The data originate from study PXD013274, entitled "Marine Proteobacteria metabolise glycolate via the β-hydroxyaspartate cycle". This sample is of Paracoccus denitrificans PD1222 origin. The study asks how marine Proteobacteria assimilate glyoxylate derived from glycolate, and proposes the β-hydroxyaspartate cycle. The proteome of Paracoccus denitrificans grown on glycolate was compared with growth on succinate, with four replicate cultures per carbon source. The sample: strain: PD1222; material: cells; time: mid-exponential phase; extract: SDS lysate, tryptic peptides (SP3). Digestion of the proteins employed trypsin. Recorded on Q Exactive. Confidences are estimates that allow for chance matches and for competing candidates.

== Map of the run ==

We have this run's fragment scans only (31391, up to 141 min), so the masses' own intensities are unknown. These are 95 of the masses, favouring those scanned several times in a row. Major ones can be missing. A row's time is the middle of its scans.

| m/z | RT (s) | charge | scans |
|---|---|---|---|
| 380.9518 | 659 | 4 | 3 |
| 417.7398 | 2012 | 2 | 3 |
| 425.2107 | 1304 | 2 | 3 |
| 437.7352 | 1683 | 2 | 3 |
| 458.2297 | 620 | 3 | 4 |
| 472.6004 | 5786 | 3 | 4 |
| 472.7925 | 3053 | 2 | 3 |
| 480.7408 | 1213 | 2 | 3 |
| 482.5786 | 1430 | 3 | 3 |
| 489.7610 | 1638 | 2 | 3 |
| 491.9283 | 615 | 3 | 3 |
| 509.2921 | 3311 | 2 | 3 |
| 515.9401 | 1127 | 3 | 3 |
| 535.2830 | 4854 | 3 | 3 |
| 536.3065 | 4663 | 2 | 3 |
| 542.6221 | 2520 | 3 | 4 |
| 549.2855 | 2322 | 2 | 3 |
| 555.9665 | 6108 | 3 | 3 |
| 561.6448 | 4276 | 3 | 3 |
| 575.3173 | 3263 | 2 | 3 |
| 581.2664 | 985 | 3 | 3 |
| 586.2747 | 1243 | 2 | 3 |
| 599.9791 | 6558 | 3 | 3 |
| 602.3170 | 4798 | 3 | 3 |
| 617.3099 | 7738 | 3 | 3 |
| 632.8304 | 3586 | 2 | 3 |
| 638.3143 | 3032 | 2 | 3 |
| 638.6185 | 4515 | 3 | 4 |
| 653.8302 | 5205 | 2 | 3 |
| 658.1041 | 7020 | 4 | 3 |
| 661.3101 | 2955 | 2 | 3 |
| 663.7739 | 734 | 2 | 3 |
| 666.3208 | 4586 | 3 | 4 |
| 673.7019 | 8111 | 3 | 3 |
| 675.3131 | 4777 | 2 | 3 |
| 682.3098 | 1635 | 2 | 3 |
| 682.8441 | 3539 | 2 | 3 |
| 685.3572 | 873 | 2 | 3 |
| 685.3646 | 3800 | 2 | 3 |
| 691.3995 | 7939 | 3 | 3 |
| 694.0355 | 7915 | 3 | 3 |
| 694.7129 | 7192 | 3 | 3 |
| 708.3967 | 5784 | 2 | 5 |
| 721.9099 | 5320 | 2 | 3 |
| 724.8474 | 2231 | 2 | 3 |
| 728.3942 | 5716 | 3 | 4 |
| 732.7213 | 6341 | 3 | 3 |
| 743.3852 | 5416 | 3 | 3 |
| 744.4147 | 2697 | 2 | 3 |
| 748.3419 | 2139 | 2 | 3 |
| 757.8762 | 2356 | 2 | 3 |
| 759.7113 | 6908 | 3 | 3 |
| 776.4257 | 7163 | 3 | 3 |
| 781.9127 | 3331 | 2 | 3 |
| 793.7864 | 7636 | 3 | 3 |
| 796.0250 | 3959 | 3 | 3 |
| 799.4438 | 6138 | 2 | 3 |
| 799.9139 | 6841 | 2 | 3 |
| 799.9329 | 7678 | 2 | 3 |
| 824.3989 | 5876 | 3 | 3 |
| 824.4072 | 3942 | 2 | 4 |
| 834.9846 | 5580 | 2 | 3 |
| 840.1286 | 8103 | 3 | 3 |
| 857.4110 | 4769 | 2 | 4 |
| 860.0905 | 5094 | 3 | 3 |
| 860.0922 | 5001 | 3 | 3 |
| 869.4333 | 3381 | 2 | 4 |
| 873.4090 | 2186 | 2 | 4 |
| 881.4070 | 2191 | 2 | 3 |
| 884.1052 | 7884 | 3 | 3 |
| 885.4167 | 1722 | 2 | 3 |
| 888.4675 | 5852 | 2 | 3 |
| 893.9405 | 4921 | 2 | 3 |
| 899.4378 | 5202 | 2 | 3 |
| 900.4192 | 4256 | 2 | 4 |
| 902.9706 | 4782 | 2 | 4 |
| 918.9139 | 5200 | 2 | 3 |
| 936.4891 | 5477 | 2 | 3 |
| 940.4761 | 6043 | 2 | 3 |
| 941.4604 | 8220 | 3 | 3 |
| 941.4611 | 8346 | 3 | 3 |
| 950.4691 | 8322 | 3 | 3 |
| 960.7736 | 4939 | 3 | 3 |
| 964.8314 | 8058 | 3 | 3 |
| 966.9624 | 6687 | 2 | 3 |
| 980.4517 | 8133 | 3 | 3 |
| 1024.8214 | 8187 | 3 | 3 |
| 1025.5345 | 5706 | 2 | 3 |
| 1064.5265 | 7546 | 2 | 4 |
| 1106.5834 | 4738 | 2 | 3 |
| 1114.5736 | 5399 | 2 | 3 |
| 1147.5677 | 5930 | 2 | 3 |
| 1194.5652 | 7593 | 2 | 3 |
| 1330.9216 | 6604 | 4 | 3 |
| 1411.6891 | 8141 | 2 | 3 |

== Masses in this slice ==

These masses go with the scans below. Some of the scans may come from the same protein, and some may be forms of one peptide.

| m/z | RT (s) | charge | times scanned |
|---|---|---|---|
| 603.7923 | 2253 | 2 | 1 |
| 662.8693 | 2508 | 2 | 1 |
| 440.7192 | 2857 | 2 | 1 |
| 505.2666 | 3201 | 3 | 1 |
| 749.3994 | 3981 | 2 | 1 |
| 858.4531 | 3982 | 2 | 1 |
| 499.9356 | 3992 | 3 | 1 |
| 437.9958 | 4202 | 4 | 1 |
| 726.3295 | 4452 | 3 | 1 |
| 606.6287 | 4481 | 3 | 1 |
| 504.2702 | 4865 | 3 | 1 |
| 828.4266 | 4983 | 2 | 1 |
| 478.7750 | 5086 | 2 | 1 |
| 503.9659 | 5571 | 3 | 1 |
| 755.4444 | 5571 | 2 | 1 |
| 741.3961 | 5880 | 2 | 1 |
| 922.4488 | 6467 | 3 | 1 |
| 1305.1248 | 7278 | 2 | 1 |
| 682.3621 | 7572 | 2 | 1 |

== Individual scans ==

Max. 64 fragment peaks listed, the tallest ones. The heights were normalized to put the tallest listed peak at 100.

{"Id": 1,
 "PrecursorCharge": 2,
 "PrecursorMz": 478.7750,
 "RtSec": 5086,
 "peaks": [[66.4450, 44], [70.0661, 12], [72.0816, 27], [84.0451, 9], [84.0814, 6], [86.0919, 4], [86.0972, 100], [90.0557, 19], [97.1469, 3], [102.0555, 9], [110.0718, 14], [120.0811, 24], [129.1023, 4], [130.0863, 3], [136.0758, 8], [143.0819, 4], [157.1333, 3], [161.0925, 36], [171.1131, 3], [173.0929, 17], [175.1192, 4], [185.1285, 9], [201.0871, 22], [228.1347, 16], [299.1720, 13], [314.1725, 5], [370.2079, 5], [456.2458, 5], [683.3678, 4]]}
Fragment matches: 84.05 Imm-E-H2O, 86.10 Imm-L/I, 90.06 y1, 102.06 Imm-E, 143.08 y2-H2O, 157.13 LA-CO internal, 161.09 y2, 171.11 LG internal, 173.09 a2, 185.13 LA internal, 201.09 b2, 228.13 LGG internal, 299.17 ALGG internal, 314.17 b3, 456.25 b5, 683.37 b8
Peptide candidates:
1. AELAALGGLAA	very strong
Protein: beta-N-acetylhexosaminidase (Pden_1868, A1B371)

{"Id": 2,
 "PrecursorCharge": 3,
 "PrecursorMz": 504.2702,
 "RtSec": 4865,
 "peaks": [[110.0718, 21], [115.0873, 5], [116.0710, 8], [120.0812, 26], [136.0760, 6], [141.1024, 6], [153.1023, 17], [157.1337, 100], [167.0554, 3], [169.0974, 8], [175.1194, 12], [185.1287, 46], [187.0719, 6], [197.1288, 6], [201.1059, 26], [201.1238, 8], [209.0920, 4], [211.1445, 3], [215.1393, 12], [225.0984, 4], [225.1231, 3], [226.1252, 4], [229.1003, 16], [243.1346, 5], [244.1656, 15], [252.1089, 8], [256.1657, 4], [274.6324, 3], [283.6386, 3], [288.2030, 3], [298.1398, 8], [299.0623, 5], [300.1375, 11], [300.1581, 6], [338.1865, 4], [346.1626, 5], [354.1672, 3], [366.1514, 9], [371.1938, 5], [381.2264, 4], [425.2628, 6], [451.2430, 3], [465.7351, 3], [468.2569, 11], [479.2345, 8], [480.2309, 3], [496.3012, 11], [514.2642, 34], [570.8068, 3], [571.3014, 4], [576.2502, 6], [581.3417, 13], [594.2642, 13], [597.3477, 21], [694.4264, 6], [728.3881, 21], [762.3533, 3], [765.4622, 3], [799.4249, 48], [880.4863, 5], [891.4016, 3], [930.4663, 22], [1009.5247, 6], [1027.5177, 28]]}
Fragment matches: 110.07 Imm-H, 157.13 a2, 175.12 y1, 185.13 b2, 187.07 AD internal, 201.11 PM-CO internal, 211.14 LP internal, 229.10 PM internal, 256.17 b3, 288.20 y2, 300.14 PMA internal, 300.16 LAD internal, 371.19 b4, 425.26 y3, 465.74 y8 2+, 496.30 y4, 514.26 y9 2+, 570.81 y10 2+, 597.35 y5, 728.39 y6, 799.42 y7, 930.47 y8, 1027.52 y9
Peptide candidates:
1. ALADLPMAMTAHIR	strong
Protein: beta-N-acetylhexosaminidase (Pden_1868, A1B371)

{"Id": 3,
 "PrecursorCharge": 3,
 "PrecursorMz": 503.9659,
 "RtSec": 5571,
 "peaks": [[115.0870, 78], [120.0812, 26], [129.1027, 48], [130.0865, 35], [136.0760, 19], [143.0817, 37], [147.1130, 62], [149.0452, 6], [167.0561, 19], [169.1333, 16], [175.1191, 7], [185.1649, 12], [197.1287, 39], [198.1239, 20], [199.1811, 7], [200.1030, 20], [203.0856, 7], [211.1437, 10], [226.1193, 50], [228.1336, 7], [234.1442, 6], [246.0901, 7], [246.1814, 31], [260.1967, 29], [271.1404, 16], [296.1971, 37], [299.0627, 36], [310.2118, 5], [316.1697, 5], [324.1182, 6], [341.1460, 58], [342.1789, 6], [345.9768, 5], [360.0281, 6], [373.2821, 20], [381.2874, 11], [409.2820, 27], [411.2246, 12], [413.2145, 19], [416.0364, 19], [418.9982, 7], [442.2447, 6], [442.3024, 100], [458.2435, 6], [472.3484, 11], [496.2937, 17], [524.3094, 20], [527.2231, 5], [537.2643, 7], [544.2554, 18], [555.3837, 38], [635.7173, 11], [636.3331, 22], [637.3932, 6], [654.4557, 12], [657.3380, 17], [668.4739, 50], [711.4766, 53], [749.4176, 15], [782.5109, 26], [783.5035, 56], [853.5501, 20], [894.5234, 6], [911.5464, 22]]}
Fragment matches: 115.09 a2, 129.10 y1-H2O, 130.09 y1-NH3, 143.08 b2, 147.11 y1, 200.10 AAG internal, 228.13 AGV internal, 246.18 y2, 271.14 AAQ internal, 296.20 PVV internal, 310.21 VLP internal, 316.17 AML internal, 342.18 b4, 409.28 VLPV internal, 413.21 b5, 442.30 y4, 527.22 b6-NH3, 544.26 b6, 555.38 y5, 654.46 y6, 657.34 b7, 711.48 y7, 782.51 y8, 853.55 y9
Peptide candidates:
1. AAAQAMLAAGVLPVVK	very strong
Protein: beta-N-acetylhexosaminidase (Pden_1868, A1B371)

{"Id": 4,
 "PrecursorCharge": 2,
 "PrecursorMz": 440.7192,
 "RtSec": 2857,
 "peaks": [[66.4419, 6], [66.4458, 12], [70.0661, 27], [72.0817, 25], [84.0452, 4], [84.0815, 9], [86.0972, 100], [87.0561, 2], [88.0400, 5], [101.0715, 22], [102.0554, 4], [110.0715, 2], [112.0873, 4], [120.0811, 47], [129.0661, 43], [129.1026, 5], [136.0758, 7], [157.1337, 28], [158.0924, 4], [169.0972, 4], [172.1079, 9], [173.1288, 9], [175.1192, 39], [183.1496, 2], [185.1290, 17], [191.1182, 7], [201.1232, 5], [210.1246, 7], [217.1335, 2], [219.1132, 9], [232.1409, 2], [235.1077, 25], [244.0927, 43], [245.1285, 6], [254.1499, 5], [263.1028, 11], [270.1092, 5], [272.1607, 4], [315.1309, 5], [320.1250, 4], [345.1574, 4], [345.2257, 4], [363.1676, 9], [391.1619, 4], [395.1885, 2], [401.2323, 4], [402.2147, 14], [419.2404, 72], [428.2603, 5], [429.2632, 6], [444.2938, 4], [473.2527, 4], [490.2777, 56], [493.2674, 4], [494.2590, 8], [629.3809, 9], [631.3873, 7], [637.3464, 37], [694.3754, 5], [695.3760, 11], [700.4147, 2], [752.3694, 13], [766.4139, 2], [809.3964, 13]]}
Fragment matches: 70.07 Imm-P, 88.04 Imm-D, 101.07 a2, 112.09 Imm-R-NH3, 120.08 Imm-F, 129.07 b2, 158.09 y1-NH3, 169.10 AP internal, 175.12 y1, 191.12 FA-CO internal, 217.13 PF-CO internal, 219.11 FA internal, 235.11 DF-CO internal, 244.09 b3, 245.13 PF internal, 263.10 DF internal, 320.13 GDF internal, 363.17 a4, 391.16 b4, 401.23 y3-H2O, 402.21 y3-NH3, 419.24 y3, 473.25 y4-NH3, 490.28 y4, 637.35 y5, 752.37 y6, 809.40 y7
Peptide candidates:
1. AGDFAPFR	very strong
Protein: beta-N-acetylhexosaminidase (Pden_1868, A1B371)

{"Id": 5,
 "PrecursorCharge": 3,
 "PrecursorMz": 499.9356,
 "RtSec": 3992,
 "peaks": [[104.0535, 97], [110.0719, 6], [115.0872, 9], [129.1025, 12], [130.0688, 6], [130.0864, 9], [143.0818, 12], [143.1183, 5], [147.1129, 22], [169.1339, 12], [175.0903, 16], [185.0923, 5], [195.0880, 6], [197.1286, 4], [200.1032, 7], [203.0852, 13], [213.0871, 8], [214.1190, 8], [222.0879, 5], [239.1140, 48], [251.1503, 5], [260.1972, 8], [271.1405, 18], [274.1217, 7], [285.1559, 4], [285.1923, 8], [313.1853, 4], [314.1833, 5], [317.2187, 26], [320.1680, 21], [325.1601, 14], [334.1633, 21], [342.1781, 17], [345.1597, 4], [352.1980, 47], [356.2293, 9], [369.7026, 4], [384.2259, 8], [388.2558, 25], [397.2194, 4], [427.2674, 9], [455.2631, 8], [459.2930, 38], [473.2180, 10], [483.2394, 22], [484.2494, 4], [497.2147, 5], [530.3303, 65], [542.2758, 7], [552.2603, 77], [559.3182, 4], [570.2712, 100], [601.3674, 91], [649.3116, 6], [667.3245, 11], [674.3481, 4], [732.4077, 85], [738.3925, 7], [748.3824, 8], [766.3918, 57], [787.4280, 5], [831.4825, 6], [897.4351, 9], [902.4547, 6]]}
Fragment matches: 104.05 Imm-M, 110.07 Imm-H, 115.09 AA-CO internal, 129.10 y1-H2O, 130.09 y1-NH3, 143.08 AA internal, 147.11 y1, 169.13 PV-CO internal, 175.09 MA-CO internal, 185.09 SP internal, 197.13 PV internal, 200.10 AAG internal, 203.09 MA internal, 214.12 AAA internal, 239.11 b2, 251.15 HL internal, 260.20 y2, 271.14 AAAG internal, 274.12 MAA internal, 285.16 AAAA internal, 313.19 AAGI internal, 317.22 y3, 325.16 b6-H2O 2+, 334.16 b6 2+, 345.16 MAAA internal, 352.20 b3, 388.26 y4, 459.29 y5, 483.24 b4, 530.33 y6, 542.28 a5, 552.26 b5-H2O, 570.27 b5, 601.37 y7, 649.31 b6-H2O, 667.32 b6, 732.41 y8, 738.39 a7, 748.38 b7-H2O, 766.39 b7, 831.48 y9, 897.44 b8
Peptide candidates:
1. THLMSPVMAAAAGIK	very strong
Protein: 3-isopropylmalate dehydratase large subunit (leuC, A1B513)

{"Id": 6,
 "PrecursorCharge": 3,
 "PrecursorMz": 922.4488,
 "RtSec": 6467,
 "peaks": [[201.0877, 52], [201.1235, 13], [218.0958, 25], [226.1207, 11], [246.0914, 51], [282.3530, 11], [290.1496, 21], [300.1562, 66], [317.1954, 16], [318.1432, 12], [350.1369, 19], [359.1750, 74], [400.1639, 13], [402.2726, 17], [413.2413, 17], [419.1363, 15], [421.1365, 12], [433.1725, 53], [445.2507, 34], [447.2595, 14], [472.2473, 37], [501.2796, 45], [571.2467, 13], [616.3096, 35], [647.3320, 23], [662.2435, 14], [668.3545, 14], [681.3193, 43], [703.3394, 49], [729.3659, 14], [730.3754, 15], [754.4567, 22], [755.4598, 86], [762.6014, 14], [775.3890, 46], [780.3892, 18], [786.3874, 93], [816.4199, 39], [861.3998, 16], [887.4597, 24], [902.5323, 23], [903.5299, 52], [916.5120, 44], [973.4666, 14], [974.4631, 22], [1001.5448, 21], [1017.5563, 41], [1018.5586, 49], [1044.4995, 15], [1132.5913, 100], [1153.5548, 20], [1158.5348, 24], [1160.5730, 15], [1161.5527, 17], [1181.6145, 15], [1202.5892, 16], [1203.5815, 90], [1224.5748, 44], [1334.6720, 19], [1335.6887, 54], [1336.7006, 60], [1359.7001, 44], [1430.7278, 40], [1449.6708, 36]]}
Fragment matches: 300.16 EIG internal, 445.25 LLMS internal, 472.25 y4, 501.28 b9 2+, 616.31 y6, 703.34 y7, 816.42 y8, 887.46 y9, 1001.54 b9, 1132.59 b10, 1202.59 b11-NH3, 1203.58 y12, 1449.67 b13
Peptide candidates:
1. REIGFDGLLMSDDIGMQALSGSPAER	strong
Protein: beta-N-acetylhexosaminidase (Pden_1868, A1B371)

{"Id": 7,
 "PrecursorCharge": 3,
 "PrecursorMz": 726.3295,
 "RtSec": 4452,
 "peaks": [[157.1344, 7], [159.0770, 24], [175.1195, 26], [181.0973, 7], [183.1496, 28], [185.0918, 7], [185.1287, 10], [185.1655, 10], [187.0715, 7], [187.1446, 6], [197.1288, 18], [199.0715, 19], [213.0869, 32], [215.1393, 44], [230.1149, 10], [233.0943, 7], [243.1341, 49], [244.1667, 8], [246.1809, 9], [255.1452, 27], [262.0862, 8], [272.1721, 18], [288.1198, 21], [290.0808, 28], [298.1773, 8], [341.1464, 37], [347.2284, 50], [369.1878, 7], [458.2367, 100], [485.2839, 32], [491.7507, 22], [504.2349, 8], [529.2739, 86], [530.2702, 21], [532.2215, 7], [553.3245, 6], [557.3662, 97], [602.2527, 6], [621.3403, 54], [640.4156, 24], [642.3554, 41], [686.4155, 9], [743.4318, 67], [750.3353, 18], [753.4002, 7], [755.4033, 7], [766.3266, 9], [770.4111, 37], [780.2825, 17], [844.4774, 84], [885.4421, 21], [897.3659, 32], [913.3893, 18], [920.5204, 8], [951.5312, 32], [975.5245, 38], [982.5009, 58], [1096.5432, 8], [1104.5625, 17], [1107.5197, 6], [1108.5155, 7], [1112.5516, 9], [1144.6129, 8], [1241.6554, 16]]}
Fragment matches: 157.13 a2, 175.12 y1, 181.10 y3 2+, 185.13 b2, 341.15 PDQ internal, 458.24 y4, 491.75 y9 2+, 529.27 y5, 602.25 b6-H2O, 642.36 y6, 753.40 y7-NH3, 770.41 y7, 780.28 b7, 885.44 y8, 982.50 y9, 1096.54 y10
Peptide candidates:
1. LAGC[+57.0215]SMC[+57.0215]LGMNPDQLAPGER	strong
Protein: 3-isopropylmalate dehydratase large subunit (leuC, A1B513)

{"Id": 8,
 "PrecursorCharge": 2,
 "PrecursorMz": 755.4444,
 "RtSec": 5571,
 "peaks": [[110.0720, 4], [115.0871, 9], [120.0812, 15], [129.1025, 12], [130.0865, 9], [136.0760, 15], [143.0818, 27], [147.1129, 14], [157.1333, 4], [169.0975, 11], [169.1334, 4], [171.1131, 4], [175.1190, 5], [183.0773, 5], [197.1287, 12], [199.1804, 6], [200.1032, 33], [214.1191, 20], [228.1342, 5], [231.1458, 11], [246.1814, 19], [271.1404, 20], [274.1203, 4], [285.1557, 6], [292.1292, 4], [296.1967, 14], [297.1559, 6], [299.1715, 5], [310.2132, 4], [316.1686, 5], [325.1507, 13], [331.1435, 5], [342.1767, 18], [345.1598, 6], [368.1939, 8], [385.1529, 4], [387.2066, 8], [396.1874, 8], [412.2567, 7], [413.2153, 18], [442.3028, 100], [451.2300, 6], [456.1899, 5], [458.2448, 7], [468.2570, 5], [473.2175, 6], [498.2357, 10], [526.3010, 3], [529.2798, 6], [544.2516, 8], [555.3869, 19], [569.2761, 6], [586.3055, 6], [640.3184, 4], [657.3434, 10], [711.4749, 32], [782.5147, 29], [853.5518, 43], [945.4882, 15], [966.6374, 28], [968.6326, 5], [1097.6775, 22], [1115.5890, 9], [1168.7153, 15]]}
Same neutral mass as scan 3, at another charge and at about the same time. Shared peaks include scan 3's b7, y1, y2, y4, y5, y7, y8 and y9.
Fragment matches: 115.09 a2, 129.10 y1-H2O, 130.09 y1-NH3, 143.08 b2, 147.11 y1, 169.13 PV-CO internal, 197.13 PV internal, 200.10 AQ internal, 214.12 b3, 228.13 AGV internal, 246.18 y2, 271.14 AAQ internal, 296.20 PVV internal, 299.17 AAGV internal, 310.21 VLP internal, 316.17 AML internal, 325.15 b4-NH3, 331.14 QAM internal, 342.18 b4, 387.21 AMLA internal, 396.19 b5-NH3, 413.22 b5, 442.30 y4, 544.25 b6, 555.39 y5, 640.32 b7-NH3, 657.34 b7, 711.47 y7, 782.51 y8, 853.55 y9, 966.64 y10, 1097.68 y11, 1168.72 y12
Peptide candidates:
1. AAAQAMLAAGVLPVVK	very strong
Protein: beta-N-acetylhexosaminidase (Pden_1868, A1B371)

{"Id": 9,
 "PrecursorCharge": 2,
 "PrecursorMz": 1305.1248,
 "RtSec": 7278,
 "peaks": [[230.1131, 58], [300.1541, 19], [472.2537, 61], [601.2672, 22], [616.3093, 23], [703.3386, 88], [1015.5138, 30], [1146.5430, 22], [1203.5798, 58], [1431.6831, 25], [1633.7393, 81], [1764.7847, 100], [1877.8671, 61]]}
Relative to scan 6, the neutral mass is about 156.09 Da lighter. The peaks in common include that scan's y4, y6, y7 and y12.
Fragment matches: 300.15 b3, 472.25 y4, 601.27 b6-H2O, 616.31 y6, 703.34 y7, 1015.51 y10, 1146.54 y11, 1203.58 y12, 1431.68 y14, 1633.74 y16, 1764.78 y17, 1877.87 y18
Peptide candidates:
1. EIGFDGLLMSDDIGMQALSGSPAER	strong
Protein: beta-N-acetylhexosaminidase (Pden_1868, A1B371)

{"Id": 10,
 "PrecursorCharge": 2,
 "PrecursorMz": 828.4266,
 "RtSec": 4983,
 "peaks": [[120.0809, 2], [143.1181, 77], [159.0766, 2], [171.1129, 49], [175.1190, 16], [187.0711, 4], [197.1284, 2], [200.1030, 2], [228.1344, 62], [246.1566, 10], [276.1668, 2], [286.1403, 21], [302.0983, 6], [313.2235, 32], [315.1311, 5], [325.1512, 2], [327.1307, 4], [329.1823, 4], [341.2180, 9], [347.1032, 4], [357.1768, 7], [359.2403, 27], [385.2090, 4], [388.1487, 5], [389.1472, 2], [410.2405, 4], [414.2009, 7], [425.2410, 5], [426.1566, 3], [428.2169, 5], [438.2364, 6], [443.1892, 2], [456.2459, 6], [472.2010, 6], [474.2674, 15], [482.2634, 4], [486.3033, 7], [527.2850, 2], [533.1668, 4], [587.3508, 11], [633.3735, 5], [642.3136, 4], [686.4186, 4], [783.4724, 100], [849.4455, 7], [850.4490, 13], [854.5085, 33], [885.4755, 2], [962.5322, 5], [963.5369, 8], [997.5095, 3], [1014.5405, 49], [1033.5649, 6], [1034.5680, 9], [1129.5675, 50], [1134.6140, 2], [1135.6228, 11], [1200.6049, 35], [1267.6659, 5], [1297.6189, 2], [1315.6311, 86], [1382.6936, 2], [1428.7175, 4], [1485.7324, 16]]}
Fragment matches: 143.12 a2, 171.11 b2, 175.12 y1, 187.07 DA internal, 197.13 PV internal, 228.13 b3, 246.16 y2, 286.14 GID internal, 302.10 DAD internal, 313.22 a4, 341.22 b4, 347.10 ADC[+57.0215] internal, 357.18 GIDA internal, 359.24 y3, 385.21 VGID internal, 425.24 PVLD internal, 438.24 b5-H2O, 456.25 b5, 474.27 y4, 527.29 b6, 587.35 y5, 642.31 b7, 686.42 y6, 783.47 y7, 854.51 y8, 997.51 y9-NH3, 1014.54 y9, 1129.57 y10, 1200.60 y11, 1297.62 b13, 1315.63 y12, 1428.72 y13, 1485.73 y14
Peptide candidates:
1. AVGIDADC[+57.0215]APVLDIAR	very strong
Protein: beta-N-acetylhexosaminidase (Pden_1868, A1B371)
Probable co-eluting peptide: TGNDMTALSEFPITR (2+), giving 159.08 b2, 276.17 y2, 388.15 b4, 486.30 y4, 633.37 y5, 849.45 y7, 962.53 y8, 1033.56 y9, 1134.61 y10

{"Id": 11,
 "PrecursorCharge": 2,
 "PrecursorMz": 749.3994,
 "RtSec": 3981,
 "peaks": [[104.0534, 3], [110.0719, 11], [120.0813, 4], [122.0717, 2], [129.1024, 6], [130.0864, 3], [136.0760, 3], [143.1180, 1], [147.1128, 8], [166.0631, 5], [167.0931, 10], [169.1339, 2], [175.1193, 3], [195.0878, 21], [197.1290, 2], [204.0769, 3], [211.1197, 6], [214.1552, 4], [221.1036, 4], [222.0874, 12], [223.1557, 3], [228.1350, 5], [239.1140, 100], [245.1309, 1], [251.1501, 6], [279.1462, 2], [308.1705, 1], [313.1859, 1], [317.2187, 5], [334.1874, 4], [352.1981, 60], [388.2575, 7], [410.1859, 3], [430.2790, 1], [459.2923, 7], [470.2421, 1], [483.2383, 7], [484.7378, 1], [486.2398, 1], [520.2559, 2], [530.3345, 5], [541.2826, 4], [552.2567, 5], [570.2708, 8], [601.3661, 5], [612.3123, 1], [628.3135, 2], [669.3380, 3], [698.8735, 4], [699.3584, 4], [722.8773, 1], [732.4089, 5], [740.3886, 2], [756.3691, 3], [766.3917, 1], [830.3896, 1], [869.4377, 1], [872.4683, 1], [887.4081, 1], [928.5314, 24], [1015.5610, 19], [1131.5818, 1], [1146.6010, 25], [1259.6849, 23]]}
Same neutral mass as scan 5, at another charge and at about the same time. Recurring here: that scan's b7, y1, y3, y4, y5, y6, y7 and y8.
Fragment matches: 104.05 Imm-M, 110.07 Imm-H, 129.10 y1-H2O, 130.09 y1-NH3, 147.11 y1, 169.13 PV-CO internal, 197.13 PV internal, 211.12 a2, 221.10 b2-H2O, 223.16 HL-CO internal, 239.11 b2, 245.13 LM internal, 251.15 HL internal, 313.19 AAGI internal, 317.22 y3, 334.19 b3-H2O, 352.20 b3, 388.26 y4, 459.29 y5, 470.24 PVMAA internal, 483.24 b4, 484.74 b9 2+, 520.26 b10 2+, 530.33 y6, 541.28 PVMAAA internal, 552.26 b5-H2O, 570.27 b5, 601.37 y7, 698.87 y14 2+, 732.41 y8, 740.39 prec-H2O 2+, 766.39 b7, 928.53 y10, 1015.56 y11, 1146.60 y12, 1259.68 y13
Peptide candidates:
1. THLMSPVMAAAAGIK	very strong
Protein: 3-isopropylmalate dehydratase large subunit (leuC, A1B513)

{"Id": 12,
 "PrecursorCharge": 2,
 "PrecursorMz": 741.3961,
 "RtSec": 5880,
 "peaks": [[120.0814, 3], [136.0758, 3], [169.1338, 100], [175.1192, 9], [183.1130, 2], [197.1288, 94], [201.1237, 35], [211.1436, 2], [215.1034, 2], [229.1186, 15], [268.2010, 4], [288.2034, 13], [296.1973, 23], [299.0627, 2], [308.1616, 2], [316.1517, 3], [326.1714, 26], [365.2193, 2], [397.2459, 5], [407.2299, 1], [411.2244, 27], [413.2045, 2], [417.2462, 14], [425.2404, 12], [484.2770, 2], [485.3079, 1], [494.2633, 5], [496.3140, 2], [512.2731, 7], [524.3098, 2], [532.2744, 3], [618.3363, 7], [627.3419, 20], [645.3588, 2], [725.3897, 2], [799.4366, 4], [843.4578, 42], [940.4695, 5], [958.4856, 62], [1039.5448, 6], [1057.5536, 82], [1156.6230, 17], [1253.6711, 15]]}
Fragment matches: 169.13 PV-CO internal, 175.12 y1, 197.13 PV internal, 201.12 a2, 211.14 LP internal, 215.10 VD internal, 229.12 b2, 288.20 y2, 296.20 PVV internal, 308.16 b3-H2O, 316.15 VDT internal, 326.17 b3, 397.25 a4, 407.23 b4-H2O, 411.22 PVVD internal, 413.20 VDTP internal, 417.25 y3, 425.24 b4, 496.31 a5, 512.27 PVVDT internal, 524.31 b5, 532.27 y4, 618.34 y11-H2O 2+, 627.34 y11 2+, 645.36 y5, 725.39 y6-NH3, 843.46 y7, 940.47 y8-H2O, 958.49 y8, 1039.54 y9-H2O, 1057.55 y9, 1156.62 y10, 1253.67 y11
Peptide candidates:
1. DLPVVDTPLDELR	very strong
Protein: beta-N-acetylhexosaminidase (Pden_1868, A1B371)

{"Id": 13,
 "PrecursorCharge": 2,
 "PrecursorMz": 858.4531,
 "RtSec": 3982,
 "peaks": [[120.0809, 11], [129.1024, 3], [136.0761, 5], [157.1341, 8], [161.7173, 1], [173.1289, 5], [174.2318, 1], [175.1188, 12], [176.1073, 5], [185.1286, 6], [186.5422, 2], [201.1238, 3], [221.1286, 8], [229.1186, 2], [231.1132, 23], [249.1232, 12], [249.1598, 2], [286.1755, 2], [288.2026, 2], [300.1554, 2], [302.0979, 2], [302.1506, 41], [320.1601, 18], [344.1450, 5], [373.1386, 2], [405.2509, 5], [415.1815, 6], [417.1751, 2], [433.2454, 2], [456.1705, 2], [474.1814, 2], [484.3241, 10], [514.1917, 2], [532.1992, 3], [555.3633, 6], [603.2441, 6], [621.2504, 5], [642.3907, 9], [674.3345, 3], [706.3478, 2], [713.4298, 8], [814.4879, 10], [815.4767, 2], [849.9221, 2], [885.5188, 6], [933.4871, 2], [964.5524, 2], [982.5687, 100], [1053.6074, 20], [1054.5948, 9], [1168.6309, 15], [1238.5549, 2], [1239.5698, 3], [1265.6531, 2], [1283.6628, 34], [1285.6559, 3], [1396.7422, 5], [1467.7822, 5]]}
Fragment matches: 120.08 Imm-F, 157.13 AI-CO internal, 175.12 y1, 185.13 AI internal, 201.12 ID-CO internal, 221.13 a2, 229.12 ID internal, 231.11 b2-H2O, 249.12 b2, 286.18 TAI internal, 288.20 y2, 300.16 AID internal, 302.10 DDA internal, 302.15 b3-H2O, 320.16 b3, 344.15 IDD internal, 405.25 a4, 415.18 AIDD internal, 433.25 b4, 484.32 y4, 555.36 y5, 642.39 y6, 713.43 y7, 885.52 y9, 964.55 y10-H2O, 982.57 y10, 1053.61 y11, 1168.63 y12, 1265.65 y13-H2O, 1283.66 y13, 1396.74 y14, 1467.78 y15
Peptide candidates:
1. FTAIDDAPATASAPVIR	very strong
Protein: beta-N-acetylhexosaminidase (Pden_1868, A1B371)

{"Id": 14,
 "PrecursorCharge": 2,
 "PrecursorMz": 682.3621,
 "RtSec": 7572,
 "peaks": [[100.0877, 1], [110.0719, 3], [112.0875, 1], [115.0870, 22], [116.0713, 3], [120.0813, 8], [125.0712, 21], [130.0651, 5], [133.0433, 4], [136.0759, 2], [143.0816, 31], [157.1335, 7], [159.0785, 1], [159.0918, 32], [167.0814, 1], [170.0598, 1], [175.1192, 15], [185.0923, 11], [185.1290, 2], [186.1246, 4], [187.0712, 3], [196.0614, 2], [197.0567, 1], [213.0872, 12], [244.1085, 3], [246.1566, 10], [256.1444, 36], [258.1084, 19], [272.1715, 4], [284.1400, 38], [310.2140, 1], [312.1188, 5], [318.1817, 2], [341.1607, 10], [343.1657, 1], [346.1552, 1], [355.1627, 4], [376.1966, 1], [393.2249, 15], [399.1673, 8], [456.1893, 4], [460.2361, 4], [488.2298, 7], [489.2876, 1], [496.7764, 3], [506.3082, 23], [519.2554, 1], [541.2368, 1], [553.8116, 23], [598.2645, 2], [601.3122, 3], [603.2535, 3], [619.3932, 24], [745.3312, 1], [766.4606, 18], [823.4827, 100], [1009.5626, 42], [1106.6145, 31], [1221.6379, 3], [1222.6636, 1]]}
Fragment matches: 112.09 Imm-R-NH3, 115.09 a2, 120.08 Imm-F, 125.07 b2-H2O, 143.08 b2, 159.08 AD-CO internal, 159.09 Imm-W, 175.12 y1, 185.09 DP-CO internal, 187.07 AD internal, 213.09 DP internal, 244.11 WG internal, 246.16 y2, 256.14 PW-CO internal, 258.11 b3, 284.14 PW internal, 318.18 GFI internal, 341.16 PWG internal, 355.16 b4, 376.20 y3-NH3, 393.22 y3, 399.17 DPW internal, 456.19 DPWG internal, 488.23 PWGF internal, 489.29 y4-NH3, 496.78 y8-NH3 2+, 506.31 y4, 541.24 b5, 553.81 y9 2+, 598.26 b6, 601.31 PWGFI internal, 619.39 y5, 745.33 b7, 766.46 y6, 823.48 y7, 1009.56 y8, 1106.61 y9, 1221.64 y10
Peptide candidates:
1. AADPWGFILFAR	very strong
Protein: beta-N-acetylhexosaminidase (Pden_1868, A1B371)

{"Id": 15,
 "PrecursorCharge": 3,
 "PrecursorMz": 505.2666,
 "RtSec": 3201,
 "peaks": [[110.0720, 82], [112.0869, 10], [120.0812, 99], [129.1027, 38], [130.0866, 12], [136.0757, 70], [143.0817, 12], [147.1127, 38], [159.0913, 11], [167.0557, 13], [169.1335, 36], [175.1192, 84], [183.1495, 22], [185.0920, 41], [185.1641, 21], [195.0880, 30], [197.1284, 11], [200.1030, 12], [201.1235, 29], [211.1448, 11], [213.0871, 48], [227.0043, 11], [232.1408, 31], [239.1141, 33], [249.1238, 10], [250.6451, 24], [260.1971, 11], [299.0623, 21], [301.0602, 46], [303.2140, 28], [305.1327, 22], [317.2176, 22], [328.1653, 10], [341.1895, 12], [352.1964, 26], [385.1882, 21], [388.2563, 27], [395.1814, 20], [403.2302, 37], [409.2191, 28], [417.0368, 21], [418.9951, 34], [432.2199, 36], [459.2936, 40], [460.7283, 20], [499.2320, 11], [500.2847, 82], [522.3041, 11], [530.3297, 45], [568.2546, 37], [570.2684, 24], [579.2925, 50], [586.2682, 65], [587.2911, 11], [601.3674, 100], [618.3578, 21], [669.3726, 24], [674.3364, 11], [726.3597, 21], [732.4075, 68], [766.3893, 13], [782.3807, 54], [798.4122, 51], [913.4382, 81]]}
Against scan 5, the neutral mass is about 15.99 Da heavier. Recurring here: scan 5's y1, y2, y3, y4, y5, y6, y7 and y8. Moved by the same mass: that scan's b4 to 499.23, b5 to 586.27, b7 to 782.38, b8 to 913.44.
Fragment matches: 110.07 Imm-H, 129.10 y1-H2O, 130.09 y1-NH3, 147.11 y1, 200.10 AAG internal, 239.11 b2, 260.20 y2, 317.22 y3, 352.20 b3, 388.26 y4, 459.29 y5, 499.23 b4, 530.33 y6, 568.25 b5-H2O, 586.27 b5, 601.37 y7, 732.41 y8, 782.38 b7, 913.44 b8
Peptide candidates:
1. THLM[+15.9949]SPVMAAAAGIK	very strong
Protein: 3-isopropylmalate dehydratase large subunit (leuC, A1B513)

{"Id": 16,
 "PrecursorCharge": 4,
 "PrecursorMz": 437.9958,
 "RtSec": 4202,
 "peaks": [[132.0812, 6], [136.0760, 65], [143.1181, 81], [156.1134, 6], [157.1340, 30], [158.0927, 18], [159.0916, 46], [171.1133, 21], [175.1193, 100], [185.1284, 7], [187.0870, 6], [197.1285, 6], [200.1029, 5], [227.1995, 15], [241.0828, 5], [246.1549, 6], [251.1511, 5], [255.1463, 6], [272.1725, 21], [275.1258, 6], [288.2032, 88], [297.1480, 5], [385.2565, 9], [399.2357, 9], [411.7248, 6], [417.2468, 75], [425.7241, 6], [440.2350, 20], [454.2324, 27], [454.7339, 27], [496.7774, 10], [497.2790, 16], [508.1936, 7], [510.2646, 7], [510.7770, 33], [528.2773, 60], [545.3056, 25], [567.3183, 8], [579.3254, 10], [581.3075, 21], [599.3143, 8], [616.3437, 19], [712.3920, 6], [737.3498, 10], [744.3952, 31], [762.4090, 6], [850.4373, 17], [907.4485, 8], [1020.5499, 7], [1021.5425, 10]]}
Fragment matches: 136.08 Imm-Y, 143.12 a2, 157.13 LA-CO internal, 158.09 y1-NH3, 159.09 Imm-W, 171.11 b2, 175.12 y1, 185.13 LA internal, 200.10 AQ internal, 251.15 LH internal, 275.13 HH internal, 288.20 y2, 399.24 y3-H2O, 417.25 y3, 454.23 b7 2+, 454.73 b7 2+ isotope, 510.78 b8 2+, 528.28 y4-NH3, 545.31 y4, 567.32 b9 2+, 599.31 y5-NH3, 616.34 y5, 744.40 b6, 1020.55 b8
Peptide candidates:
1. AVWLHHYLLAQELR	very strong
Protein: beta-N-acetylhexosaminidase (Pden_1868, A1B371)

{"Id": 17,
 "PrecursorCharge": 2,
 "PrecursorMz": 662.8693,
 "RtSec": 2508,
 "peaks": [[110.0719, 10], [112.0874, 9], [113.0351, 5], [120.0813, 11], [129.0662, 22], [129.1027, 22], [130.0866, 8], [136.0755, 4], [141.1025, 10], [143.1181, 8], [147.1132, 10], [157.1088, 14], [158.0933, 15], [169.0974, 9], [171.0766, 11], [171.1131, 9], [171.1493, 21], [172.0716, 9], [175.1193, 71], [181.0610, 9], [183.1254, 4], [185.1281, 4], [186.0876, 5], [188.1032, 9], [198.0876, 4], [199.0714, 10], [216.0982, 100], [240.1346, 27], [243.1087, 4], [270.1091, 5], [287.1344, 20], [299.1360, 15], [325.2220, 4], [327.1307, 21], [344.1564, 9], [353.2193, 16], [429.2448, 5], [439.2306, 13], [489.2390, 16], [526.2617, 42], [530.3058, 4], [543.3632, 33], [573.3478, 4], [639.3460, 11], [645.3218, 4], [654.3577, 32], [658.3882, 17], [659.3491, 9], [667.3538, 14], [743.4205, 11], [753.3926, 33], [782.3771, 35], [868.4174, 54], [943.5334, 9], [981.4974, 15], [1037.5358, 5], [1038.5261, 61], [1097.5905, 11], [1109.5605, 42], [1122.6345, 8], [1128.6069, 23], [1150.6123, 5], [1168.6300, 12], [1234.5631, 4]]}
Fragment matches: 112.09 Imm-R-NH3, 157.11 y1-H2O, 158.09 y1-NH3, 175.12 y1, 439.23 b8-H2O 2+, 543.36 y5, 654.36 prec-NH3 2+, 658.39 y6, 667.35 b6, 782.38 b7, 1037.54 b10, 1097.59 y10, 1150.61 b11, 1168.63 y11
Peptide candidates:
1. RAPVQDDIAALR	very strong
Protein: beta-N-acetylhexosaminidase (Pden_1868, A1B371)
Probable co-eluting peptide: TNAGLDNISTYR (2+), giving 216.10 b2, 287.13 b3, 344.16 b4, 526.26 y4, 639.35 y5, 753.39 y6, 868.42 y7, 981.50 y8, 1038.53 y9, 1109.56 y10

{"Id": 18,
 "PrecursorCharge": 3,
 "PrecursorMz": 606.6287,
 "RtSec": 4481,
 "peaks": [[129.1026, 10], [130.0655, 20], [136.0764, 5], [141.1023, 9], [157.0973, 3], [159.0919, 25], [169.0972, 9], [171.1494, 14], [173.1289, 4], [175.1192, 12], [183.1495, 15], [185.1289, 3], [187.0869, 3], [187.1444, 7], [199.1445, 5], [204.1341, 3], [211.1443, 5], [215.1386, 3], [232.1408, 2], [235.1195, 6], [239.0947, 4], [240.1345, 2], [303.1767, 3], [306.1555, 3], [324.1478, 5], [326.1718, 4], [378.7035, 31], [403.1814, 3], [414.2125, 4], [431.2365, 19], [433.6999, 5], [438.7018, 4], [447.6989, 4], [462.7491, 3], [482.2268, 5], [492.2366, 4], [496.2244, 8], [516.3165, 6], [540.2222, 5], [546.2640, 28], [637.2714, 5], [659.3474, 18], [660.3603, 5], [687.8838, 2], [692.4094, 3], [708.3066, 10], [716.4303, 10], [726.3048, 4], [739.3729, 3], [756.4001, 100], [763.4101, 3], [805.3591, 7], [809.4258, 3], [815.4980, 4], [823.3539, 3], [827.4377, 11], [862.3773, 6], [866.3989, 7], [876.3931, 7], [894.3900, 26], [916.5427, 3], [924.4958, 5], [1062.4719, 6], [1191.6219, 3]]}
Fragment matches: 141.10 a2, 159.09 Imm-W, 169.10 b2, 175.12 y1, 183.15 PL-CO internal, 211.14 PL internal, 232.14 y2, 235.12 PH internal, 303.18 y3, 306.16 b3, 324.15 HW internal, 326.17 PLD internal, 378.70 y7 2+, 414.21 y4-NH3, 431.24 y4, 447.70 b7 2+, 462.75 y9 2+, 492.24 b4, 496.22 b8 2+, 540.22 HWTD internal, 546.26 y5, 637.27 PHWTD internal, 659.35 y6, 708.31 b6, 739.37 y7-NH3, 756.40 y7, 809.43 y8-H2O, 823.35 PHWTDW internal, 827.44 y8, 866.40 a7, 894.39 b7, 924.50 y9, 1062.47 b9
Peptide candidates:
1. APHWTDWPAPLDQAGR	very strong
Protein: beta-N-acetylhexosaminidase (Pden_1868, A1B371)

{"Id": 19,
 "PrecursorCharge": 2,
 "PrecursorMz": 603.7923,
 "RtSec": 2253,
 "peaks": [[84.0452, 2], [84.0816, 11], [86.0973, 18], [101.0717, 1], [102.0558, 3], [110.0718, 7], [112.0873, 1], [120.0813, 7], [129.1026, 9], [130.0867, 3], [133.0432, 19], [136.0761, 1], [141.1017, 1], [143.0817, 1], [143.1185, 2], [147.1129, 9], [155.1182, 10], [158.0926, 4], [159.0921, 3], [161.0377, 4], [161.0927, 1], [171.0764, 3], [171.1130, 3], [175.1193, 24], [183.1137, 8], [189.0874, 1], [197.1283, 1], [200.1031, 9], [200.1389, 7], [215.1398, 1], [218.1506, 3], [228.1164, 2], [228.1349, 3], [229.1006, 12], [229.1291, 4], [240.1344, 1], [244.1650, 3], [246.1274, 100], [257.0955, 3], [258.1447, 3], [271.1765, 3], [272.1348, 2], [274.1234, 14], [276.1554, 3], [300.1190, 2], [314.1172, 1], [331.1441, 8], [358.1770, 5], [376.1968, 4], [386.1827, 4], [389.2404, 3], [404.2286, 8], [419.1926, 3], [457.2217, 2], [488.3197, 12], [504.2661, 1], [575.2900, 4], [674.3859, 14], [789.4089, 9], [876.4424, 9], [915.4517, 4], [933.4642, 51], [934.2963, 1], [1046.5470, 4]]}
Fragment matches: 86.10 Imm-L/I, 112.09 Imm-R-NH3, 133.04 a1, 143.12 LG-CO internal, 158.09 y1-NH3, 171.11 LG internal, 175.12 y1, 240.13 LGS-H2O internal, 246.13 a2, 258.14 LGS internal, 271.18 y2-NH3, 274.12 b2, 331.14 b3, 488.32 y4, 674.39 y6, 789.41 y7, 876.44 y8, 915.45 y9-H2O, 933.46 y9, 1046.55 y10
Peptide candidates:
1. C[+57.0215]LGSDADTVIR	very strong
Protein: beta-N-acetylhexosaminidase (Pden_1868, A1B371)

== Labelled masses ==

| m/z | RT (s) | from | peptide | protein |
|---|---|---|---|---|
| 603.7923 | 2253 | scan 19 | C[+57.0215]LGSDADTVIR | beta-N-acetylhexosaminidase (A1B371) |
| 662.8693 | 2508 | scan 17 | RAPVQDDIAALR | beta-N-acetylhexosaminidase (A1B371) |
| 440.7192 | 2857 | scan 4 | AGDFAPFR | beta-N-acetylhexosaminidase (A1B371) |
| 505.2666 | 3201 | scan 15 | THLM[+15.9949]SPVMAAAAGIK | leuC |
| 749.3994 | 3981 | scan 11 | THLMSPVMAAAAGIK | leuC |
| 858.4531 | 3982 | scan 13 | FTAIDDAPATASAPVIR | beta-N-acetylhexosaminidase (A1B371) |
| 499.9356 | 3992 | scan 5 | THLMSPVMAAAAGIK | leuC |
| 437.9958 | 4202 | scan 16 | AVWLHHYLLAQELR | beta-N-acetylhexosaminidase (A1B371) |
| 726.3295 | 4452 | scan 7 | LAGC[+57.0215]SMC[+57.0215]LGMNPDQLAPGER | leuC |
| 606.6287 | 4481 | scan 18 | APHWTDWPAPLDQAGR | beta-N-acetylhexosaminidase (A1B371) |
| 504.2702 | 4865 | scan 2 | ALADLPMAMTAHIR | beta-N-acetylhexosaminidase (A1B371) |
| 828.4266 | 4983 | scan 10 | AVGIDADC[+57.0215]APVLDIAR | beta-N-acetylhexosaminidase (A1B371) |
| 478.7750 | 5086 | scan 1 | AELAALGGLAA | beta-N-acetylhexosaminidase (A1B371) |
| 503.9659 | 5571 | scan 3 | AAAQAMLAAGVLPVVK | beta-N-acetylhexosaminidase (A1B371) |
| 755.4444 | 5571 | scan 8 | AAAQAMLAAGVLPVVK | beta-N-acetylhexosaminidase (A1B371) |
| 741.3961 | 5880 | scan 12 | DLPVVDTPLDELR | beta-N-acetylhexosaminidase (A1B371) |
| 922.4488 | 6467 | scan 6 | REIGFDGLLMSDDIGMQALSGSPAER | beta-N-acetylhexosaminidase (A1B371) |
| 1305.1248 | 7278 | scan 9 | EIGFDGLLMSDDIGMQALSGSPAER | beta-N-acetylhexosaminidase (A1B371) |
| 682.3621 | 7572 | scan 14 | AADPWGFILFAR | beta-N-acetylhexosaminidase (A1B371) |

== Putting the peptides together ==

- Scans 1, 2, 3, 4, 6, 8, 9, 10, 12, 13, 14, 16, 17, 18 and 19: 14 peptides of beta-N-acetylhexosaminidase (Pden_1868, A1B371). These scans cover residues 25-36, 75-90, 94-123, 134-144, 148-163, 178-229, 233-258 and 306-328 of its 328 residues.
- Scans 5, 7, 11 and 15: 2 peptides of 3-isopropylmalate dehydratase large subunit (leuC, A1B513). These scans cover residues 412-431 and 450-464 of its 478 residues.